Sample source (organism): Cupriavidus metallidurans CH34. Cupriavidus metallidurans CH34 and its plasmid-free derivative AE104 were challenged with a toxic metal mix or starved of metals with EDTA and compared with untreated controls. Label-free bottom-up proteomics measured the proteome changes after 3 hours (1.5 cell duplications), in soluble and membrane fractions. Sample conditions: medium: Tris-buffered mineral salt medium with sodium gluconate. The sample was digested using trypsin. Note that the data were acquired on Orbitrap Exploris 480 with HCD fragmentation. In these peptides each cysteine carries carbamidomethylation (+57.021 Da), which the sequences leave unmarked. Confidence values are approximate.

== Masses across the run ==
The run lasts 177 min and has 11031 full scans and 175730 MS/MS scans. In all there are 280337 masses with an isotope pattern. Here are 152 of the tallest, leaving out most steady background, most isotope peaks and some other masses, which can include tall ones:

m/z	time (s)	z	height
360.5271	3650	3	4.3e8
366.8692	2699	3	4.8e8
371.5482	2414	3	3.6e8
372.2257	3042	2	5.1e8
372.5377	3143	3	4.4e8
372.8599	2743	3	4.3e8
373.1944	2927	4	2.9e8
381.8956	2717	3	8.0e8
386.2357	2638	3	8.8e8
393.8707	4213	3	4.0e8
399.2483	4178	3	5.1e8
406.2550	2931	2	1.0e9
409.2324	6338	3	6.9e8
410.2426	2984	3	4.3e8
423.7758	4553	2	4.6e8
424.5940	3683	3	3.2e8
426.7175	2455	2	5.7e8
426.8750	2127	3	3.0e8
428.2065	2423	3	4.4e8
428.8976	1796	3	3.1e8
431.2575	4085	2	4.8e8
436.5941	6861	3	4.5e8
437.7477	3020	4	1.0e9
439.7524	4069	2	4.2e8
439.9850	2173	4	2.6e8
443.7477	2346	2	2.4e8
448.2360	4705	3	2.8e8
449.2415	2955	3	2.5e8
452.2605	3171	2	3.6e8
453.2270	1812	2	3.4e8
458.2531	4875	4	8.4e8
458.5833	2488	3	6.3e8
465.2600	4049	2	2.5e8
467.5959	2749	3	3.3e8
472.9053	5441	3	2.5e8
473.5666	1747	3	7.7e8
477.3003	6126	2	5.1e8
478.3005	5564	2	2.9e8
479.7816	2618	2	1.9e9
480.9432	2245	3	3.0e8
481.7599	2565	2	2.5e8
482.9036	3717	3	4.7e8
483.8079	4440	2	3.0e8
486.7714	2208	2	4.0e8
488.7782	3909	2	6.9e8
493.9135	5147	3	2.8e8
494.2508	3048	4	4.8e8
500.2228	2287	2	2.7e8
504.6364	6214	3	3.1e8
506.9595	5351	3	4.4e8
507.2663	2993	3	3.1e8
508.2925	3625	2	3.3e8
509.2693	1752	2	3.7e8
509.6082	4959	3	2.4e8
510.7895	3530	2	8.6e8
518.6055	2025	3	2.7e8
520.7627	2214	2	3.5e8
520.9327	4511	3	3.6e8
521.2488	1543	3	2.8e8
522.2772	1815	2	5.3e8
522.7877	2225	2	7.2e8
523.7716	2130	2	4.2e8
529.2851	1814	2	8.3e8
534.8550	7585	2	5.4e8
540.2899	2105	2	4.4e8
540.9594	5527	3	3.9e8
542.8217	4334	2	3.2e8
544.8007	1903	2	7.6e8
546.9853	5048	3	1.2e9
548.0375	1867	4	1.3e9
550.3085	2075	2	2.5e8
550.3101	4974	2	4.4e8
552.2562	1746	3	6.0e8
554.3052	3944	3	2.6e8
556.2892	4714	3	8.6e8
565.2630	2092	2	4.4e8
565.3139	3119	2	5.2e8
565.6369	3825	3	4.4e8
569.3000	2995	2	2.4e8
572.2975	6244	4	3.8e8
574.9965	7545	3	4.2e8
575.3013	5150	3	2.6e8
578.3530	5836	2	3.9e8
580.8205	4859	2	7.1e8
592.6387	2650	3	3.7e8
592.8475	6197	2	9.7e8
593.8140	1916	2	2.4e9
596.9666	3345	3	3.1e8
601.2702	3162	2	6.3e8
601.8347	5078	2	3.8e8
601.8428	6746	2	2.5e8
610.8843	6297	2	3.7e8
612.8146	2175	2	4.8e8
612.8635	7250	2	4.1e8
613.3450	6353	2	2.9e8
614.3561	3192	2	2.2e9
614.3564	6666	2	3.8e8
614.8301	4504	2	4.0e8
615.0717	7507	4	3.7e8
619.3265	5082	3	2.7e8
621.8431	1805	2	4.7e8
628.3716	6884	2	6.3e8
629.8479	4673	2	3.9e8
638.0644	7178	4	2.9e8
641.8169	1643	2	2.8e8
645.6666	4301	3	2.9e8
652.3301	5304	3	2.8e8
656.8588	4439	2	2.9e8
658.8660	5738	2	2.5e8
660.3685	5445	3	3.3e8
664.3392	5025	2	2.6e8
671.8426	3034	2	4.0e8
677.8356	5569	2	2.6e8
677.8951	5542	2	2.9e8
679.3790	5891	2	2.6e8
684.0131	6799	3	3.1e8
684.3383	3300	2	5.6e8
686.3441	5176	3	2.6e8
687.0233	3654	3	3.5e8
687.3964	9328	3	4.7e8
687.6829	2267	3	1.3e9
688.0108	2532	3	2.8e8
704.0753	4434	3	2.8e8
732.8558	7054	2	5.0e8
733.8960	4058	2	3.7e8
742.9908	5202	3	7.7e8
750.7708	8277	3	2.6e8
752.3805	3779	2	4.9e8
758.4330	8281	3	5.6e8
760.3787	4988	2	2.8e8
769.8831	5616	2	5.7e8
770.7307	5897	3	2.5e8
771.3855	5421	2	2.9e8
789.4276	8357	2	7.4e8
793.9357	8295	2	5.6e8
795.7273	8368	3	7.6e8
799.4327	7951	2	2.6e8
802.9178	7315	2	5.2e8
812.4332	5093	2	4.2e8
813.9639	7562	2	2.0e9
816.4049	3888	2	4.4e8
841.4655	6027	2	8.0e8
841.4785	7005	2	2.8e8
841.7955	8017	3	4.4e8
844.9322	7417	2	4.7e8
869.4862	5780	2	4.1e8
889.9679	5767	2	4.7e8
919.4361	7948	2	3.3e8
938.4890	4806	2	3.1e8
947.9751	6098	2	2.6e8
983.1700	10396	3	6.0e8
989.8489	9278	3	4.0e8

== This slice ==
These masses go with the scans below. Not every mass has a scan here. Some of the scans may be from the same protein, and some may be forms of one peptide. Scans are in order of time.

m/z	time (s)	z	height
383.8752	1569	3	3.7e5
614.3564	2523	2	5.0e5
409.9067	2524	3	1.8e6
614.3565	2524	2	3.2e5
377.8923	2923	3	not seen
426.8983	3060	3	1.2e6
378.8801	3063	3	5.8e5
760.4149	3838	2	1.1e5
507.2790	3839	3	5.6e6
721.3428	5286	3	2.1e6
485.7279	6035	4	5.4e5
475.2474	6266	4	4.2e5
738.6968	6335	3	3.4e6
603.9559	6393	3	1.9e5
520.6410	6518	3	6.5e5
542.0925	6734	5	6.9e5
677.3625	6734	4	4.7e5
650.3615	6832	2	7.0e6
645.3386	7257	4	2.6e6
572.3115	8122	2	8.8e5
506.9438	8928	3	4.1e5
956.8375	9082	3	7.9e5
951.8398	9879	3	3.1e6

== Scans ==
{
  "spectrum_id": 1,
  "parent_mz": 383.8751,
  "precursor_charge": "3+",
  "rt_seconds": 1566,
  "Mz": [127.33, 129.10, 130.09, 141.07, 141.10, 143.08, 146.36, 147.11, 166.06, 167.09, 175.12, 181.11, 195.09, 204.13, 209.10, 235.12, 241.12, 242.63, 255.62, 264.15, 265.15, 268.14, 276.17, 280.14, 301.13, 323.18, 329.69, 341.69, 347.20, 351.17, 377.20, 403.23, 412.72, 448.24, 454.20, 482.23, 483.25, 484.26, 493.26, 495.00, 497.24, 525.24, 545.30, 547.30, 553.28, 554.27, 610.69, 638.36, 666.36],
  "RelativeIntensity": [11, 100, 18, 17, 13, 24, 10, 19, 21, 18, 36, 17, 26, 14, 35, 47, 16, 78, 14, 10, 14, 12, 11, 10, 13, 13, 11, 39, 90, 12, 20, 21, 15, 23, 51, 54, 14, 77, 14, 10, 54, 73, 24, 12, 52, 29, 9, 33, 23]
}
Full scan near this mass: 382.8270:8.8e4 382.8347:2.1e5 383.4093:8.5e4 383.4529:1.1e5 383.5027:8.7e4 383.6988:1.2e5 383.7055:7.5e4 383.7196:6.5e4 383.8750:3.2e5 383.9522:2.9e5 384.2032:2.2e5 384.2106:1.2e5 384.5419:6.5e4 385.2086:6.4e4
Fragment ions: -
Peptide: unassigned

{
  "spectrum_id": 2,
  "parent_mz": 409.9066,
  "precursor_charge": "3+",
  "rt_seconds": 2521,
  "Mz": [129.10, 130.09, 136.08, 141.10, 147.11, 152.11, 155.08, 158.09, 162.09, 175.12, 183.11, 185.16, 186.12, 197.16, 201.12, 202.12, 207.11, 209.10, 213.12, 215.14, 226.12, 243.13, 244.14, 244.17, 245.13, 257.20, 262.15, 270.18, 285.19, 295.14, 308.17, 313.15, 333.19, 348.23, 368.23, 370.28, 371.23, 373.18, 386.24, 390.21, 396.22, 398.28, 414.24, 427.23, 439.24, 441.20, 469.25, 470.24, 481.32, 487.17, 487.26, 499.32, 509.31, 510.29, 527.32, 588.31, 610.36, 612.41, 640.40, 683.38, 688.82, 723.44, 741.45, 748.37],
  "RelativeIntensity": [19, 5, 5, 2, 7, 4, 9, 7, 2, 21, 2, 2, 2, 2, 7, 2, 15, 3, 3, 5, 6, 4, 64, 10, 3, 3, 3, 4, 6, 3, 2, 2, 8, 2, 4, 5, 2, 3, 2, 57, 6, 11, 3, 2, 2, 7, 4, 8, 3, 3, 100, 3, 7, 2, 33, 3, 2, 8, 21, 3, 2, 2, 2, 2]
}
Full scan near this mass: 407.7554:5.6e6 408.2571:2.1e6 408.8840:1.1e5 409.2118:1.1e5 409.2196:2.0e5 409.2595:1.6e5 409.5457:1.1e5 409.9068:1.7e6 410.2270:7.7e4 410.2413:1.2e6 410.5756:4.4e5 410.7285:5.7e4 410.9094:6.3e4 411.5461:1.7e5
Fragment ions:
mz,ion
175.12,y1
262.15,y2
333.19,y3
390.21,y4
487.26,y5
244.14,y5^2
588.31,y6
186.12,b2
285.19,b3
398.28,b4
527.32,b5
640.40,b6
741.45,b7
371.23,b7^2
158.09,y1-17
245.13,y2-17
373.18,y4-17
469.25,y5-18
470.24,y5-17
683.38,y7-18
509.31,b5-18
510.29,b5-17
723.44,b7-18
257.20,a3
370.28,a4
499.32,a5
612.41,a6
155.08,internal PG
215.14,internal LT
226.12,internal PGA
243.13,internal IE
270.18,internal GVI
313.15,internal PGAS
Peptide: KGVIELTPGASR
Confidence: 99%
From: LexA repressor (lexA, Q1LLW6)

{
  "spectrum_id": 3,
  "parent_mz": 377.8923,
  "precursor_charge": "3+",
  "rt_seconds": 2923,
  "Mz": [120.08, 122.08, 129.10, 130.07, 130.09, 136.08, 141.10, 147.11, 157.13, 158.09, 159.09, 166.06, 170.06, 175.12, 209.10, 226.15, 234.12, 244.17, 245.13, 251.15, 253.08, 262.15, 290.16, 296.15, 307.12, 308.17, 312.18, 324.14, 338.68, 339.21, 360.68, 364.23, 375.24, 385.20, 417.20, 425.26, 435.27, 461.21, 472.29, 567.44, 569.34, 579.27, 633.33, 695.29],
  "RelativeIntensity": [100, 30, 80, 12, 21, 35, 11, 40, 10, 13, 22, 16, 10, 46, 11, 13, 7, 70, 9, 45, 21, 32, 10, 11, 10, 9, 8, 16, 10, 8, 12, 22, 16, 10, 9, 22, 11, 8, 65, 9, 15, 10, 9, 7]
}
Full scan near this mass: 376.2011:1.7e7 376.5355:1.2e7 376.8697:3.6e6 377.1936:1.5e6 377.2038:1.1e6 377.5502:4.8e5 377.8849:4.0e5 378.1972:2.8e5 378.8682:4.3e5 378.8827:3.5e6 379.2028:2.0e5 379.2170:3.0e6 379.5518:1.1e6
Fragment ions:
mz,ion
175.12,y1
262.15,y2
375.24,y3
472.29,y4
569.34,y5
251.15,b2
364.23,b3
435.27,b4
158.09,y1-17
245.13,y2-17
Peptide: LHIAQPPLSR
Confidence: 99%
From: Transcriptional regulator, LysR family (catM, Q1LDN4)

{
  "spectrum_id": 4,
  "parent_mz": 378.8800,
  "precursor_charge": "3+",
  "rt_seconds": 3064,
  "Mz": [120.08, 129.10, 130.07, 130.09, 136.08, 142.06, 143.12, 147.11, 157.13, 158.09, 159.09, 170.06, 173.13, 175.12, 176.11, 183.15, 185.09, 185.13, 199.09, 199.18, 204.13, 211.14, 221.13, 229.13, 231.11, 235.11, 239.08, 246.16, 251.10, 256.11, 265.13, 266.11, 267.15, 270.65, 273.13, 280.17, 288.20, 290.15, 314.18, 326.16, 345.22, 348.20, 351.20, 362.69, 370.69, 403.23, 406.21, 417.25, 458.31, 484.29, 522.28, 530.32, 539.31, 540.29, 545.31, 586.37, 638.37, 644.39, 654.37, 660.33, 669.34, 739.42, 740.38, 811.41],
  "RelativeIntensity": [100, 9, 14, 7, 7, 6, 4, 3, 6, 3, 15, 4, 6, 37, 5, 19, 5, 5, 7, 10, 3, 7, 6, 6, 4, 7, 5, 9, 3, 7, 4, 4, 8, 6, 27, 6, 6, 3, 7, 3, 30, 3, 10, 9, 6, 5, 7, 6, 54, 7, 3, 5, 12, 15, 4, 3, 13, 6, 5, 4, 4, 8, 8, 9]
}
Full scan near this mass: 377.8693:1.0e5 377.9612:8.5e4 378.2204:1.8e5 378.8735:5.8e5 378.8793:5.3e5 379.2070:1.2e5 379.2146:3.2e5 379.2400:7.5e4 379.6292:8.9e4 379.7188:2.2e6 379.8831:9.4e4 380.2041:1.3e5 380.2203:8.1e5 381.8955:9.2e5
Fragment ions:
mz,ion
175.12,y1
290.15,y2
403.23,y3
540.29,y4
270.65,y4^2
669.34,y5
740.38,y6
370.69,y6^2
811.41,y7
406.21,y7^2
211.14,b2
158.09,y1-17
522.28,y4-18
326.16,y5-18^2
183.15,a2
Peptide: PILAAEHIDR
Confidence: 99%
From: LexA repressor (lexA, Q1LLW6)

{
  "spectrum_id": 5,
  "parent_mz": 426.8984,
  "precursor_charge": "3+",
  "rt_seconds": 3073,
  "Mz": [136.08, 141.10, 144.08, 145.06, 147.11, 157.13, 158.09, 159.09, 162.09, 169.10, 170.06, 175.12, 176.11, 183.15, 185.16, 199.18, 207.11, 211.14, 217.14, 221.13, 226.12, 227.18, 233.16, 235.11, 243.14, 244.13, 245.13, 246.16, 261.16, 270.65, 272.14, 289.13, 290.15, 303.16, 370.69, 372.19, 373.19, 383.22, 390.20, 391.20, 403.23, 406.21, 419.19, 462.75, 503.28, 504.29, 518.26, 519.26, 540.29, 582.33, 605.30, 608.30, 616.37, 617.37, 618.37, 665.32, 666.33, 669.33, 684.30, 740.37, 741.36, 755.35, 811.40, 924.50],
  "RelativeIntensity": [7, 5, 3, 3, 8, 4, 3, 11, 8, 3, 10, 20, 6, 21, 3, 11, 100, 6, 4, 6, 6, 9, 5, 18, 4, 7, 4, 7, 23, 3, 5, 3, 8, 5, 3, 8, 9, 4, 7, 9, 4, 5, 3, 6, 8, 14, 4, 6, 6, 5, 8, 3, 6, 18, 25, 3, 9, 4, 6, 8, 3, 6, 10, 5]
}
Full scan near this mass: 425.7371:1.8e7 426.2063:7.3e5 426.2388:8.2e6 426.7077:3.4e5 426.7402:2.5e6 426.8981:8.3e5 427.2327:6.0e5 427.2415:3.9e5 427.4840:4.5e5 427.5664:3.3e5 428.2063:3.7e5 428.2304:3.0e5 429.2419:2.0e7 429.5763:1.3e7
Against scan 4, the neutral mass is about 144.06 Da heavier. Recurring here: scan 4's y3, y4, y4^2, y5, y6, y6^2, y7 and y7^2.
Fragment ions:
mz,ion
175.12,y1
290.15,y2
403.23,y3
540.29,y4
270.65,y4^2
669.33,y5
740.37,y6
370.69,y6^2
811.40,y7
406.21,y7^2
924.50,y8
462.75,y8^2
145.06,b2
158.09,y1-17
272.14,y2-18
Peptide: GSPILAAEHIDR
Confidence: 99%
From: LexA repressor (lexA, Q1LLW6)

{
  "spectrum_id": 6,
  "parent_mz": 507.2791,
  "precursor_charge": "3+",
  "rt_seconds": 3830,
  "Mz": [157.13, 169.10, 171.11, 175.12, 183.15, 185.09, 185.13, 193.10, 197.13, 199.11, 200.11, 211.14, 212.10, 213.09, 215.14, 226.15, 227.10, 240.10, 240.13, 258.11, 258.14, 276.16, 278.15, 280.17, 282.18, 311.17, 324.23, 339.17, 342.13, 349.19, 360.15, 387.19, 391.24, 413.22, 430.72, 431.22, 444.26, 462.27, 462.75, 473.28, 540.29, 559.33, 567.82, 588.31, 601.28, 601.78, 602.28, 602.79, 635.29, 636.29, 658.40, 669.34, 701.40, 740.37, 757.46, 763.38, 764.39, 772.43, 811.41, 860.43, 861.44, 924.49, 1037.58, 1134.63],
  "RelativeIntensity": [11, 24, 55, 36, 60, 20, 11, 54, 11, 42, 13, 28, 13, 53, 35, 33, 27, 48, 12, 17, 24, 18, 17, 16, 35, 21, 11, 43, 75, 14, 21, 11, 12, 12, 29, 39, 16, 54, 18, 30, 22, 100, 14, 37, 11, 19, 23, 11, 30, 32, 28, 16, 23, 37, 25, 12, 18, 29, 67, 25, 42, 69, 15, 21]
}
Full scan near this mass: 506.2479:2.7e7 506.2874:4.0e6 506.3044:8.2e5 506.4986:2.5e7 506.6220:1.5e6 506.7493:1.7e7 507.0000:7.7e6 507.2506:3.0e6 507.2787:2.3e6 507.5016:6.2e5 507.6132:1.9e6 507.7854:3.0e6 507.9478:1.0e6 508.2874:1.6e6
Compared with scan 5, this peptide measures about 241.14 Da heavier. Recurring here: that scan's y1, y4, y5, y6, y7, y8 and y8^2.
Fragment ions:
mz,ion
175.12,y1
540.29,y4
669.34,y5
740.37,y6
811.41,y7
924.49,y8
462.75,y8^2
1037.58,y9
1134.63,y10
567.82,y10^2
171.11,b2
324.23,internal PIL
Peptide: VAAGSPILAAEHIDR
Confidence: 99%
From: LexA repressor (lexA, Q1LLW6)
Likely interfering peptide: GYKIPDFPEDPKTEEEK, 4+, precursor 506.25. Ions: y2 276.16, b3 349.19, b4 462.27, b5 559.33, y5 635.29, y6 763.38, y7 860.43

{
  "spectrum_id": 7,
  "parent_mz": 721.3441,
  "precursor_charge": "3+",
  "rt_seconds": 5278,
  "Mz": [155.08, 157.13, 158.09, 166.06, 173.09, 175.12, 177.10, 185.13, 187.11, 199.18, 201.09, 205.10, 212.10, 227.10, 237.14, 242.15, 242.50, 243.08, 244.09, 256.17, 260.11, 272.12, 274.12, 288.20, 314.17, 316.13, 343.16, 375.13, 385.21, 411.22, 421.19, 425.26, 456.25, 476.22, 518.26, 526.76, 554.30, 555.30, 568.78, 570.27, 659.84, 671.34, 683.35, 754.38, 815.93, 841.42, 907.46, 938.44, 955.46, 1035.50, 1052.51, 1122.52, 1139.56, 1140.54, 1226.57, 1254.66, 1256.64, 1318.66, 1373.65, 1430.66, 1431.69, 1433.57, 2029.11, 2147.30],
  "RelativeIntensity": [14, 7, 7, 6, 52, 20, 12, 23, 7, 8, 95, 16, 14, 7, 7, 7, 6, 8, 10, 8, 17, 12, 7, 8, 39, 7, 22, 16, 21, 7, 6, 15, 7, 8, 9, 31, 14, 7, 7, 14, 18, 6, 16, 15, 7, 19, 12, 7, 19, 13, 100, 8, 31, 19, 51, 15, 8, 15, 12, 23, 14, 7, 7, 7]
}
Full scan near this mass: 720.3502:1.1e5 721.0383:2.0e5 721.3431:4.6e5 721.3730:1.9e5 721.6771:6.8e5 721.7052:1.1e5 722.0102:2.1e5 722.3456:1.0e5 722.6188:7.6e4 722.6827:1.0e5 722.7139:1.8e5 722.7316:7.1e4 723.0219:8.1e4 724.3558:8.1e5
Fragment ions:
mz,ion
175.12,y1
288.20,y2
425.26,y3
554.30,y4
683.35,y5
754.38,y6
841.42,y7
955.46,y8
1052.51,y9
526.76,y9^2
1139.56,y10
570.27,y10^2
1226.57,y11
1373.65,y12
1430.66,y13
201.09,b2
314.17,b3
385.21,b4
456.25,b5
158.09,y1-17
938.44,y8-17
1035.50,y9-17
1122.52,y10-17
173.09,a2
157.13,internal IA-28
177.10,internal FG-28
185.13,internal IA
205.10,internal FG
212.10,internal PN
256.17,internal IAA
272.12,internal AAE
Peptide: AEIAAEFGFSSPNSAEEHLR
Confidence: 99%
From: LexA repressor (lexA, Q1LLW6)

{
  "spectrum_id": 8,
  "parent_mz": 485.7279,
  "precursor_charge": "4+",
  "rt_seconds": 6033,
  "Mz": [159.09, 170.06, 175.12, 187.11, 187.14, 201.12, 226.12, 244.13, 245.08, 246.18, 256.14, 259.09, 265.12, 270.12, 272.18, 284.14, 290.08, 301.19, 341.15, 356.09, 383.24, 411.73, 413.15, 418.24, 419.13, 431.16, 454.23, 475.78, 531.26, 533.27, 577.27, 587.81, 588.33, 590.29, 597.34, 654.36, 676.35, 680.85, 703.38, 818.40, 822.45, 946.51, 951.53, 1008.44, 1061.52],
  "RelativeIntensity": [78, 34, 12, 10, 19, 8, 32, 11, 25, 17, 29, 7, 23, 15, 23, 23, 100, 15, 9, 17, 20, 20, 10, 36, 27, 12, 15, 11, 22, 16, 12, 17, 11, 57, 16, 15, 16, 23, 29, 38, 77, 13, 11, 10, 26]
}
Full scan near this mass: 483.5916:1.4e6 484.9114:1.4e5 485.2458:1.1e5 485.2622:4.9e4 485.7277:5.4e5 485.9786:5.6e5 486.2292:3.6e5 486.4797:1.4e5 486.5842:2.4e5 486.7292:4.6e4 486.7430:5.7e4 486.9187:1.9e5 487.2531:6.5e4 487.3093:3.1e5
Fragment ions: -
Peptide: no reliable match

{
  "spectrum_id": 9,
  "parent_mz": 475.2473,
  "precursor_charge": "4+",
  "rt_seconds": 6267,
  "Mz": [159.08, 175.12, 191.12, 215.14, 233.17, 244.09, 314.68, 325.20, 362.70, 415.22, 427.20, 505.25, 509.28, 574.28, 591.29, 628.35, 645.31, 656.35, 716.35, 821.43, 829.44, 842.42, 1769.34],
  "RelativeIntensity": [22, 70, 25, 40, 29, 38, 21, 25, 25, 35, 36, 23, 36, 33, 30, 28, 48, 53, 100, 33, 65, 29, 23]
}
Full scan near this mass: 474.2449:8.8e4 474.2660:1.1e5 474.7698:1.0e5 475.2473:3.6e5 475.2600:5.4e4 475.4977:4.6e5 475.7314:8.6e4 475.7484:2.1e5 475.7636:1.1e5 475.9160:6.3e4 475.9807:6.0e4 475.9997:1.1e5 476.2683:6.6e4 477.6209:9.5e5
Fragment ions:
mz,ion
175.12,y1
427.20,y3
574.28,y4
645.31,y5
716.35,y6
829.44,y7
415.22,y7^2
325.20,b3
509.28,b5
656.35,b6
842.42,b8
244.09,internal DQ
Peptide: APRPSFADQVLAAFHDR
Confidence: 99%
From: Transcriptional regulator, LysR family (catM, Q1LDN4)

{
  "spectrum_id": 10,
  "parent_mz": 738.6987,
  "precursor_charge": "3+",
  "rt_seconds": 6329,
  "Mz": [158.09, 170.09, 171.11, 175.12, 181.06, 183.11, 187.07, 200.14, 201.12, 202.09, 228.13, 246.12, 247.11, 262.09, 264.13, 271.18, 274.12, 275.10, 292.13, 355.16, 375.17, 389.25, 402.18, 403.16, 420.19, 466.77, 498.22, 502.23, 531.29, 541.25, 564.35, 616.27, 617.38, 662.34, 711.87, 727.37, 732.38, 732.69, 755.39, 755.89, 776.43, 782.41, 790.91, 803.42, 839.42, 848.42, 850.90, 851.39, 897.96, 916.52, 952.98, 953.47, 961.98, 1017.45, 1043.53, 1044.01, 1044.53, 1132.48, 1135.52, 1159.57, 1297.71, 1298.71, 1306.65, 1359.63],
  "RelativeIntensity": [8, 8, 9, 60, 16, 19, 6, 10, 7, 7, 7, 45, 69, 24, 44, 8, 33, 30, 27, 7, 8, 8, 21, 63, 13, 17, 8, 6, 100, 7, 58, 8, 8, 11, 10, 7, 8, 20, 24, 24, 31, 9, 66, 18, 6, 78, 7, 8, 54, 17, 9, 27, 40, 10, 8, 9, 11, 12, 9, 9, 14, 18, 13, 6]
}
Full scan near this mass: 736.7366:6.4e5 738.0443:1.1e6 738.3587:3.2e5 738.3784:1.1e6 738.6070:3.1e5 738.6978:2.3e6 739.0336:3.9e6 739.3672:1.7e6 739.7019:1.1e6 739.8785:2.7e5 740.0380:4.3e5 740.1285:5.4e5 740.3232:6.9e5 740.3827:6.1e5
Fragment ions:
mz,ion
175.12,y1
564.35,y4
776.43,y6
466.77,y7^2
531.29,y8^2
662.34,y10^2
711.87,y11^2
755.39,y12^2
790.91,y13^2
848.42,y14^2
897.96,y15^2
961.98,y16^2
292.13,b2
420.19,b3
158.09,y1-17
271.18,y2-17
1159.57,y9-17
1306.65,y10-17
839.42,y14-18^2
952.98,y16-18^2
953.47,y16-17^2
274.12,b2-18
275.10,b2-17
402.18,b3-18
403.16,b3-17
502.23,b4-17
616.27,b5-18
264.13,a2
732.69,precursor-18^3
187.07,internal DA
200.14,internal QV-28
228.13,internal QV
755.89,y12^2 iso1
Peptide: QYQVDASVFDERPDYLLR
Confidence: 99%
From: LexA repressor (lexA, Q1LLW6)
Likely interfering peptide: NM(ox)IGAFHQPNAVIADIDTLR, 3+, precursor 738.04. Ions: b2 262.09, b3 375.17, y3 389.25, y7 803.42, y8 916.52, y12 1297.71

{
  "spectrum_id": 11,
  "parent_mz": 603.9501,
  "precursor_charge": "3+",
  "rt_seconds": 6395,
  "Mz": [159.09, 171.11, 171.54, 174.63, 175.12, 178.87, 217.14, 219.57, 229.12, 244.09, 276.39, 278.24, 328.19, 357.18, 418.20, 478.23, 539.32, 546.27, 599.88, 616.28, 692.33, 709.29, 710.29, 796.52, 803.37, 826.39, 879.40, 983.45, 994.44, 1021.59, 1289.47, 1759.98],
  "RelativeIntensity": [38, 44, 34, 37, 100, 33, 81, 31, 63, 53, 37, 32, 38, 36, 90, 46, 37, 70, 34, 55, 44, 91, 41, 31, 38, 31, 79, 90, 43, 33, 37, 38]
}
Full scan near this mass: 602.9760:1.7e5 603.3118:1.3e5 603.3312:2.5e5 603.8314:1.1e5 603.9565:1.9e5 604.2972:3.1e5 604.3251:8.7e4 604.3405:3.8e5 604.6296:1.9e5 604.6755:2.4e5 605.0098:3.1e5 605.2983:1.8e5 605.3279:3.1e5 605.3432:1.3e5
Fragment ions: -
Peptide: unidentified

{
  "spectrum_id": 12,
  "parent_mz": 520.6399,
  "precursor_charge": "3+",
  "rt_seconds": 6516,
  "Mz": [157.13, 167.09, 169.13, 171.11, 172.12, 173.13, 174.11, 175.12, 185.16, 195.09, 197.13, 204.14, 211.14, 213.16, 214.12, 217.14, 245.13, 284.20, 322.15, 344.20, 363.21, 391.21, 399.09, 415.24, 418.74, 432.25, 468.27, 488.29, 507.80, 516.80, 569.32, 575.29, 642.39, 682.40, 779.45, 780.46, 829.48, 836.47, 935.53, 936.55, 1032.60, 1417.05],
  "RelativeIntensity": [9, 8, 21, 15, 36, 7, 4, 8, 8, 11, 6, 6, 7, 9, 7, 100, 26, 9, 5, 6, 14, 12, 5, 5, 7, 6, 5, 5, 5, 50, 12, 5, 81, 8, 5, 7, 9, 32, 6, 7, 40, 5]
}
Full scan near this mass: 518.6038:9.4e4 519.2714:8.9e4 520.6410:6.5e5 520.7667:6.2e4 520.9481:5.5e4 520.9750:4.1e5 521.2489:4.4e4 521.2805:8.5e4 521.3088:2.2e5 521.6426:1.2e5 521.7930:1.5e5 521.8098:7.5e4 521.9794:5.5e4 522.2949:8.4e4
Fragment ions:
mz,ion
175.12,y1
432.25,y4
642.39,y6
779.45,y7
836.47,y8
418.74,y8^2
935.53,y9
468.27,y9^2
1032.60,y10
516.80,y10^2
245.13,b2
344.20,b3
415.24,b4
507.80,y10-18^2
217.14,a2
167.09,internal GH-28
169.13,internal PV-28
171.11,internal VA
185.16,internal IV-28
195.09,internal GH
197.13,internal PV
211.14,internal LP
213.16,internal IV
284.20,internal IVA
391.21,internal PVGH
Peptide: MIVALPVGHPLSIGR
Confidence: 99%
From: Transcriptional regulator, LysR family (catM, Q1LDN4)

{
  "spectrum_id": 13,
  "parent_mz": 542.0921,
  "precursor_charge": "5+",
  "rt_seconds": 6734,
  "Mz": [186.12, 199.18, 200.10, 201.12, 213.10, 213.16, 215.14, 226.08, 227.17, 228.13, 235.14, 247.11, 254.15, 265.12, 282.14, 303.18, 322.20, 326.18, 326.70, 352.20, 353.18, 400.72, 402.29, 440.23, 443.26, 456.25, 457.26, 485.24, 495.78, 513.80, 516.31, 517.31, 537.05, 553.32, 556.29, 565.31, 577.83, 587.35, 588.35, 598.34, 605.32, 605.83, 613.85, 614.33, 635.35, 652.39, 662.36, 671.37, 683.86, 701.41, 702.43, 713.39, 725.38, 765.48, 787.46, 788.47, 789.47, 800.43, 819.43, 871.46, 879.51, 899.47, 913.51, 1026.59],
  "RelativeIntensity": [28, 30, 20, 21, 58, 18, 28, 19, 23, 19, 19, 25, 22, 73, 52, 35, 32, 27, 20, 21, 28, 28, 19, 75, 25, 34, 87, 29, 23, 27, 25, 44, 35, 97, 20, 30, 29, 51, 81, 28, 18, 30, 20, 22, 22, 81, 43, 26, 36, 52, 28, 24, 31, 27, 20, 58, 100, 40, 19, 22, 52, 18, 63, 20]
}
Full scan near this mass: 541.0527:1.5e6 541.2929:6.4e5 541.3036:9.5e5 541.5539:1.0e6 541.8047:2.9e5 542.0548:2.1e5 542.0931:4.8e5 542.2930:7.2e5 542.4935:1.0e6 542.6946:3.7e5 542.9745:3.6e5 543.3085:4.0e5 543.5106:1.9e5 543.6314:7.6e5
Fragment ions:
mz,ion
303.18,y3
440.23,y4
553.32,y5
652.39,y6
326.70,y6^2
765.48,y7
879.51,y8
577.83,y10^2
635.35,y11^2
683.86,y12^2
456.25,y12^3
457.26,b4
671.37,b6
800.43,b7
400.72,b7^2
913.51,b8
1026.59,b9
513.80,b9^2
613.85,b11^2
495.78,y9-17^2
605.32,b11-17^2
662.36,b12-17^2
Peptide: KRGDTIELIAENPDFQNIVLHAGR
Confidence: 99%
From: LexA repressor (lexA, Q1LLW6)

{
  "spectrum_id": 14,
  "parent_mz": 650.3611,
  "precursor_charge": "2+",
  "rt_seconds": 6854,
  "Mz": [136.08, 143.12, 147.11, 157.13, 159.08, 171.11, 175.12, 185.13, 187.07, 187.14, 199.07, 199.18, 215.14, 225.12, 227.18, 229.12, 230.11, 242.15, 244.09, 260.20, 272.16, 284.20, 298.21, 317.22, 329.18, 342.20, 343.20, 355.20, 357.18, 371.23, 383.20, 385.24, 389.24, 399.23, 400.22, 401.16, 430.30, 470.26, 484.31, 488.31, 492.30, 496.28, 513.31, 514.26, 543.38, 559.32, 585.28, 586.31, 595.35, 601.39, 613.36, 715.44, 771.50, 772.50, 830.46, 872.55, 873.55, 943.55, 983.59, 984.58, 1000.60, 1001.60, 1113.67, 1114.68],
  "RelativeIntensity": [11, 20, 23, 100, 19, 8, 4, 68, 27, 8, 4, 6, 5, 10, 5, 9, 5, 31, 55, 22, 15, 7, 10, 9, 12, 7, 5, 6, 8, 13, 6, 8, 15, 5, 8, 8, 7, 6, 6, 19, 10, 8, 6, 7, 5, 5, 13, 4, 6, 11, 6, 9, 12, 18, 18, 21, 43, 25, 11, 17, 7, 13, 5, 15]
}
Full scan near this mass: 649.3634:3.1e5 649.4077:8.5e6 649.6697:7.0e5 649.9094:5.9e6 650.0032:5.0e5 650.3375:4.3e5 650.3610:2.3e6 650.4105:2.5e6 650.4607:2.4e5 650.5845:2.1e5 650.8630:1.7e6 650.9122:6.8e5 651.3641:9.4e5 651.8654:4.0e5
Fragment ions:
mz,ion
147.11,y1
317.22,y3
430.30,y4
543.38,y5
715.44,y7
830.46,y8
943.55,y9
187.07,b2
244.09,b3
357.18,b4
470.26,b5
159.08,a2
329.18,a4
242.15,internal AGI
284.20,internal GIL
342.20,internal ILD
399.23,internal GILD
Peptide: DAGILDGDLLAVK
Confidence: 99%
From: LexA repressor (lexA, Q1LLW6)
Likely interfering peptide: AILQTGLIVELK, 2+, precursor 649.41. Ions: b2 185.13, y2 260.20, b3 298.21, y3 389.24, y4 488.31, y5 601.39, y8 872.55, y9 1000.60

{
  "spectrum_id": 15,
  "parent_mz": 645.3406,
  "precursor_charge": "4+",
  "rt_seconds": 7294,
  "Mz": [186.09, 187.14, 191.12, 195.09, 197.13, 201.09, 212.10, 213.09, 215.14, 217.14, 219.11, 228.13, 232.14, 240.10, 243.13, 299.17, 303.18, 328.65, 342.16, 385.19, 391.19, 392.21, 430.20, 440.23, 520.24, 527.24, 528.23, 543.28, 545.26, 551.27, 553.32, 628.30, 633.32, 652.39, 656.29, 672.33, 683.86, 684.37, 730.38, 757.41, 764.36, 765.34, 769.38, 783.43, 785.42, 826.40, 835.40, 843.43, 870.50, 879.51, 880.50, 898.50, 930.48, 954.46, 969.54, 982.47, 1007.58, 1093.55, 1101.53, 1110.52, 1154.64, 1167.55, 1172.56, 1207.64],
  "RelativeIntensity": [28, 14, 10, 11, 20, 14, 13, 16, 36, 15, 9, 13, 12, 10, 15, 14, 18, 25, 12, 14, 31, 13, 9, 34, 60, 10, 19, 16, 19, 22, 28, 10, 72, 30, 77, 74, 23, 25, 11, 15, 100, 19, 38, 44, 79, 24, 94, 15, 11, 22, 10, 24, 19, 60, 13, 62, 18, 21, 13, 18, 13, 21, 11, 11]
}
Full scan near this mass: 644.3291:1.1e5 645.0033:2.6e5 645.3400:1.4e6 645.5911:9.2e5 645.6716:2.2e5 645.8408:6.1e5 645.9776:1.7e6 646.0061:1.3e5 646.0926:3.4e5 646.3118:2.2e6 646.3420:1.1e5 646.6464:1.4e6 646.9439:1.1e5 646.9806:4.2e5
Compared with scan 13, this peptide measures about 128.09 Da lighter. Shared peaks include that scan's y3, y4, y5, y6, y8 and y12^2. Moved by the same mass: scan 13's b6 to 543.28 (b5 here), b7 to 672.33 (b6 here), b8 to 785.42 (b7 here), b9 to 898.50 (b8 here).
Fragment ions:
mz,ion
232.14,y2
303.18,y3
440.23,y4
553.32,y5
652.39,y6
879.51,y8
1007.58,y9
1154.64,y10
683.86,y12^2
430.20,b4
543.28,b5
672.33,b6
785.42,b7
898.50,b8
969.54,b9
880.50,b8-18
870.50,a8
684.37,y12^2 iso1
Peptide: RGDTIELIAENPDFQNIVLHAGR
Confidence: 99%
From: LexA repressor (lexA, Q1LLW6)
Likely interfering peptide: HGFWQLGQFAMIESER, 3+, precursor 645.98. Ions: b2 195.09, b3 342.16, y3 391.19, y4 520.24, b4 528.23, y5 633.32, b5 656.29, y6 764.36, b6 769.38, b7 826.40, y7 835.40, b8 954.46, y8 982.47, b9 1101.53, y9 1110.52, y10 1167.55, b10 1172.56

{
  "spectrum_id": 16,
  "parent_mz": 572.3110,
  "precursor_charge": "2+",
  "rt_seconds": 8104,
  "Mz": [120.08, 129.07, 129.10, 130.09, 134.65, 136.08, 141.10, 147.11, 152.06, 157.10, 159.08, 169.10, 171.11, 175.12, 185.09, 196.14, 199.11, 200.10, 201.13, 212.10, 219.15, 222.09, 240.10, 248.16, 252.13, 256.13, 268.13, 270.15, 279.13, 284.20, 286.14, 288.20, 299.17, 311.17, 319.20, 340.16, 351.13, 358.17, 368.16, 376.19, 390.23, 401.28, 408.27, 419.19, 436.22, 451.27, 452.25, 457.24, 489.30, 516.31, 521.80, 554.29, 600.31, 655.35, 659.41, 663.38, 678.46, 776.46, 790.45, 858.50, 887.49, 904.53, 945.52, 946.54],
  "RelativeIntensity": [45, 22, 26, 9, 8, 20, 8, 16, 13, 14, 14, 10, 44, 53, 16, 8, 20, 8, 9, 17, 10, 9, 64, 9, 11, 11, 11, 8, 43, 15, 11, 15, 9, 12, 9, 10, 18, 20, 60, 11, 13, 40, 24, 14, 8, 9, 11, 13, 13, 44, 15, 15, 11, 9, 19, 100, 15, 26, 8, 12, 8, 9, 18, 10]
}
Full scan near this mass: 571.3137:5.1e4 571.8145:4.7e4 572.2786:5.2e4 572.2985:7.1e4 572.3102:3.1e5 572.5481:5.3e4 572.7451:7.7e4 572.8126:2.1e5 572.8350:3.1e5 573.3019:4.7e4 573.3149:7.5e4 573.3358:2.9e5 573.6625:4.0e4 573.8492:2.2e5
Fragment ions:
mz,ion
175.12,y1
288.20,y2
401.28,y3
516.31,y4
663.38,y5
776.46,y6
904.53,y7
240.10,b2
368.16,b3
887.49,y7-17
222.09,b2-18
351.13,b3-17
212.10,a2
340.16,a3
376.19,internal IFD
120.08,imm F
Peptide: (pyro)-QQQIFDLIR
Confidence: 99%
From: LexA repressor (lexA, Q1LLW6)

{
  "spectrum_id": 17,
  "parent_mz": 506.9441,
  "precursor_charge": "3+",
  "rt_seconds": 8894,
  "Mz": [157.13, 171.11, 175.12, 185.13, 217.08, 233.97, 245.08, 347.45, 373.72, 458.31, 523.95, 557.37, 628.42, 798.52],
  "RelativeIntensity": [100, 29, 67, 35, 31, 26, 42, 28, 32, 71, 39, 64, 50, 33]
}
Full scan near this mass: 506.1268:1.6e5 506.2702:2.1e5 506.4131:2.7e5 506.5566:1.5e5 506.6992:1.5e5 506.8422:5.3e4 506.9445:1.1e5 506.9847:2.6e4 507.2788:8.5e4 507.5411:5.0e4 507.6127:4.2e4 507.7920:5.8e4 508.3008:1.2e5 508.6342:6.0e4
Fragment ions:
mz,ion
175.12,y1
458.31,y4
557.37,y5
628.42,y6
798.52,y8
245.08,b2
217.08,a2
157.13,internal IA-28
171.11,internal GI
185.13,internal IA
Peptide: DEFSLEGIAVGLIR
Confidence: 90%
From: LexA repressor (lexA, Q1LLW6)

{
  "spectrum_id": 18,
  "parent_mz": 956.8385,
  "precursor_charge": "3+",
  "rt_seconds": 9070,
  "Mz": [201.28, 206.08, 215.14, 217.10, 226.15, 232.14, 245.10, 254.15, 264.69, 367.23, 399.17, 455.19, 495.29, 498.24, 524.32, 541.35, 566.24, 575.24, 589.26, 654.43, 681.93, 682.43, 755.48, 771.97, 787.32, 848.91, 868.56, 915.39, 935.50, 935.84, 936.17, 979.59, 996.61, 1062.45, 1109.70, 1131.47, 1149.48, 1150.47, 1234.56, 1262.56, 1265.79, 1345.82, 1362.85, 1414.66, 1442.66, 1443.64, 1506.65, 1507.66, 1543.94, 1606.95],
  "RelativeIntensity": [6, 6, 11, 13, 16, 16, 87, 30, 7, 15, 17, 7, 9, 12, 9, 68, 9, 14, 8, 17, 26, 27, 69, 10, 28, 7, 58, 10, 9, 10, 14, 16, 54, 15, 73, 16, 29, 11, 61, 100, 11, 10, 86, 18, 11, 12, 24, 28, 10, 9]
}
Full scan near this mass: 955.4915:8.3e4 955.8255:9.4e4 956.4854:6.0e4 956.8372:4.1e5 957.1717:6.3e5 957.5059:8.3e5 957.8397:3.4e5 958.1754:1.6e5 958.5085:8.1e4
Fragment ions:
mz,ion
232.14,y2
541.35,y5
654.43,y6
755.48,y7
868.56,y8
1109.70,y10
1265.79,y12
1362.85,y13
681.93,y13^2
1606.95,y15
575.24,b5
787.32,b7
1062.45,b9
1149.48,b10
1262.56,b11
1506.65,b13
524.32,y5-17
979.59,y9-17
1345.82,y13-17
1131.47,b10-18
566.24,b10-18^2
1442.66,b13-64
1234.56,a11
935.50,precursor-64^3
215.14,internal LT
217.10,internal PM(ox)-28
245.10,internal PM(ox)
254.15,internal PGV
367.23,internal PGVL
399.17,internal PM(ox)PG
495.29,internal PGVLQ
498.24,internal PM(ox)PGV
682.43,y13^2 iso1
1507.66,b13 iso1
Peptide: SDSERPDQFSLPM(ox)PGVLQLTLPLVGR
Confidence: 99%
From: LexA repressor (lexA, Q1LLW6)

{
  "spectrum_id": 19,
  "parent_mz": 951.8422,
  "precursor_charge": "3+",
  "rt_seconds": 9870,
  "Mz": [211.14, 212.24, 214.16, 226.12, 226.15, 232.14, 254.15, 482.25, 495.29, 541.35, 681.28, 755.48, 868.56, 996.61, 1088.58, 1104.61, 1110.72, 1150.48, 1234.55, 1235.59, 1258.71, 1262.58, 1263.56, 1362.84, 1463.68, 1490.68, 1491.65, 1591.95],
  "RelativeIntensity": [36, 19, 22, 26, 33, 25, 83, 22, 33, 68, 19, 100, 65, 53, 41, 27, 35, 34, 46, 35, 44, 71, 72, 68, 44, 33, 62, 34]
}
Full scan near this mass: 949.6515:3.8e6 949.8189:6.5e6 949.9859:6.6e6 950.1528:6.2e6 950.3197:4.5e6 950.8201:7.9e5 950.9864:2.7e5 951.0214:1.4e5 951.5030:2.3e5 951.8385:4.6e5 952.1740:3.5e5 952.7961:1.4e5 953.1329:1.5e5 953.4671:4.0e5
Fragment ions:
mz,ion
232.14,y2
541.35,y5
755.48,y7
868.56,y8
996.61,y9
1362.84,y13
1262.58,b11
1490.68,b13
254.15,internal PGV
495.29,internal PGVLQ
Peptide: SDSERPDQFSLPMPGVLQLTLPLVGR via the M+1 peak
Confidence: 85%
Competing matches: another sequence or form (prob. 15%)
From: LexA repressor (lexA, Q1LLW6)

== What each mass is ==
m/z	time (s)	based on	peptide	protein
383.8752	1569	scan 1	unassigned	-
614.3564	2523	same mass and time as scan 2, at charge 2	KGVIELTPGASR	lexA
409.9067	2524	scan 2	KGVIELTPGASR	lexA
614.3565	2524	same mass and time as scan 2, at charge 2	KGVIELTPGASR	lexA
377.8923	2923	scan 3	LHIAQPPLSR	catM
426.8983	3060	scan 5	GSPILAAEHIDR	lexA
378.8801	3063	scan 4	PILAAEHIDR	lexA
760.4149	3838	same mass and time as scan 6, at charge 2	VAAGSPILAAEHIDR	lexA
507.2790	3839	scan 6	VAAGSPILAAEHIDR	lexA
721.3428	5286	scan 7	AEIAAEFGFSSPNSAEEHLR	lexA
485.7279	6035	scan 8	unassigned	-
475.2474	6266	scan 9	APRPSFADQVLAAFHDR	catM
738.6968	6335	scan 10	QYQVDASVFDERPDYLLR	lexA
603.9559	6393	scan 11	unassigned	-
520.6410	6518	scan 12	MIVALPVGHPLSIGR	catM
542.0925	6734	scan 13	KRGDTIELIAENPDFQNIVLHAGR	lexA
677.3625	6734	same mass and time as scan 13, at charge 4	KRGDTIELIAENPDFQNIVLHAGR	lexA
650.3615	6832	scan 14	DAGILDGDLLAVK	lexA
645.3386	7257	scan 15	RGDTIELIAENPDFQNIVLHAGR	lexA
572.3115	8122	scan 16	(pyro)-QQQIFDLIR	lexA
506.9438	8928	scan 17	DEFSLEGIAVGLIR	lexA
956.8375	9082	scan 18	SDSERPDQFSLPM(ox)PGVLQLTLPLVGR	lexA
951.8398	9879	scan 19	SDSERPDQFSLPMPGVLQLTLPLVGR via the M+1 peak	lexA

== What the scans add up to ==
- Scans 2, 4, 5, 6, 7, 10, 13, 14, 15, 16, 17, 18 and 19: 12 peptides of LexA repressor (lexA, Q1LLW6). These scans cover residues 8-16, 29-48, 53-64, 73-131, 139-151 and 177-214 of its 218 residues.
- Scans 3, 9 and 12: 3 peptides of Transcriptional regulator, LysR family (catM, Q1LDN4). These scans cover residues 25-34, 164-178 and 197-213 of its 305 residues.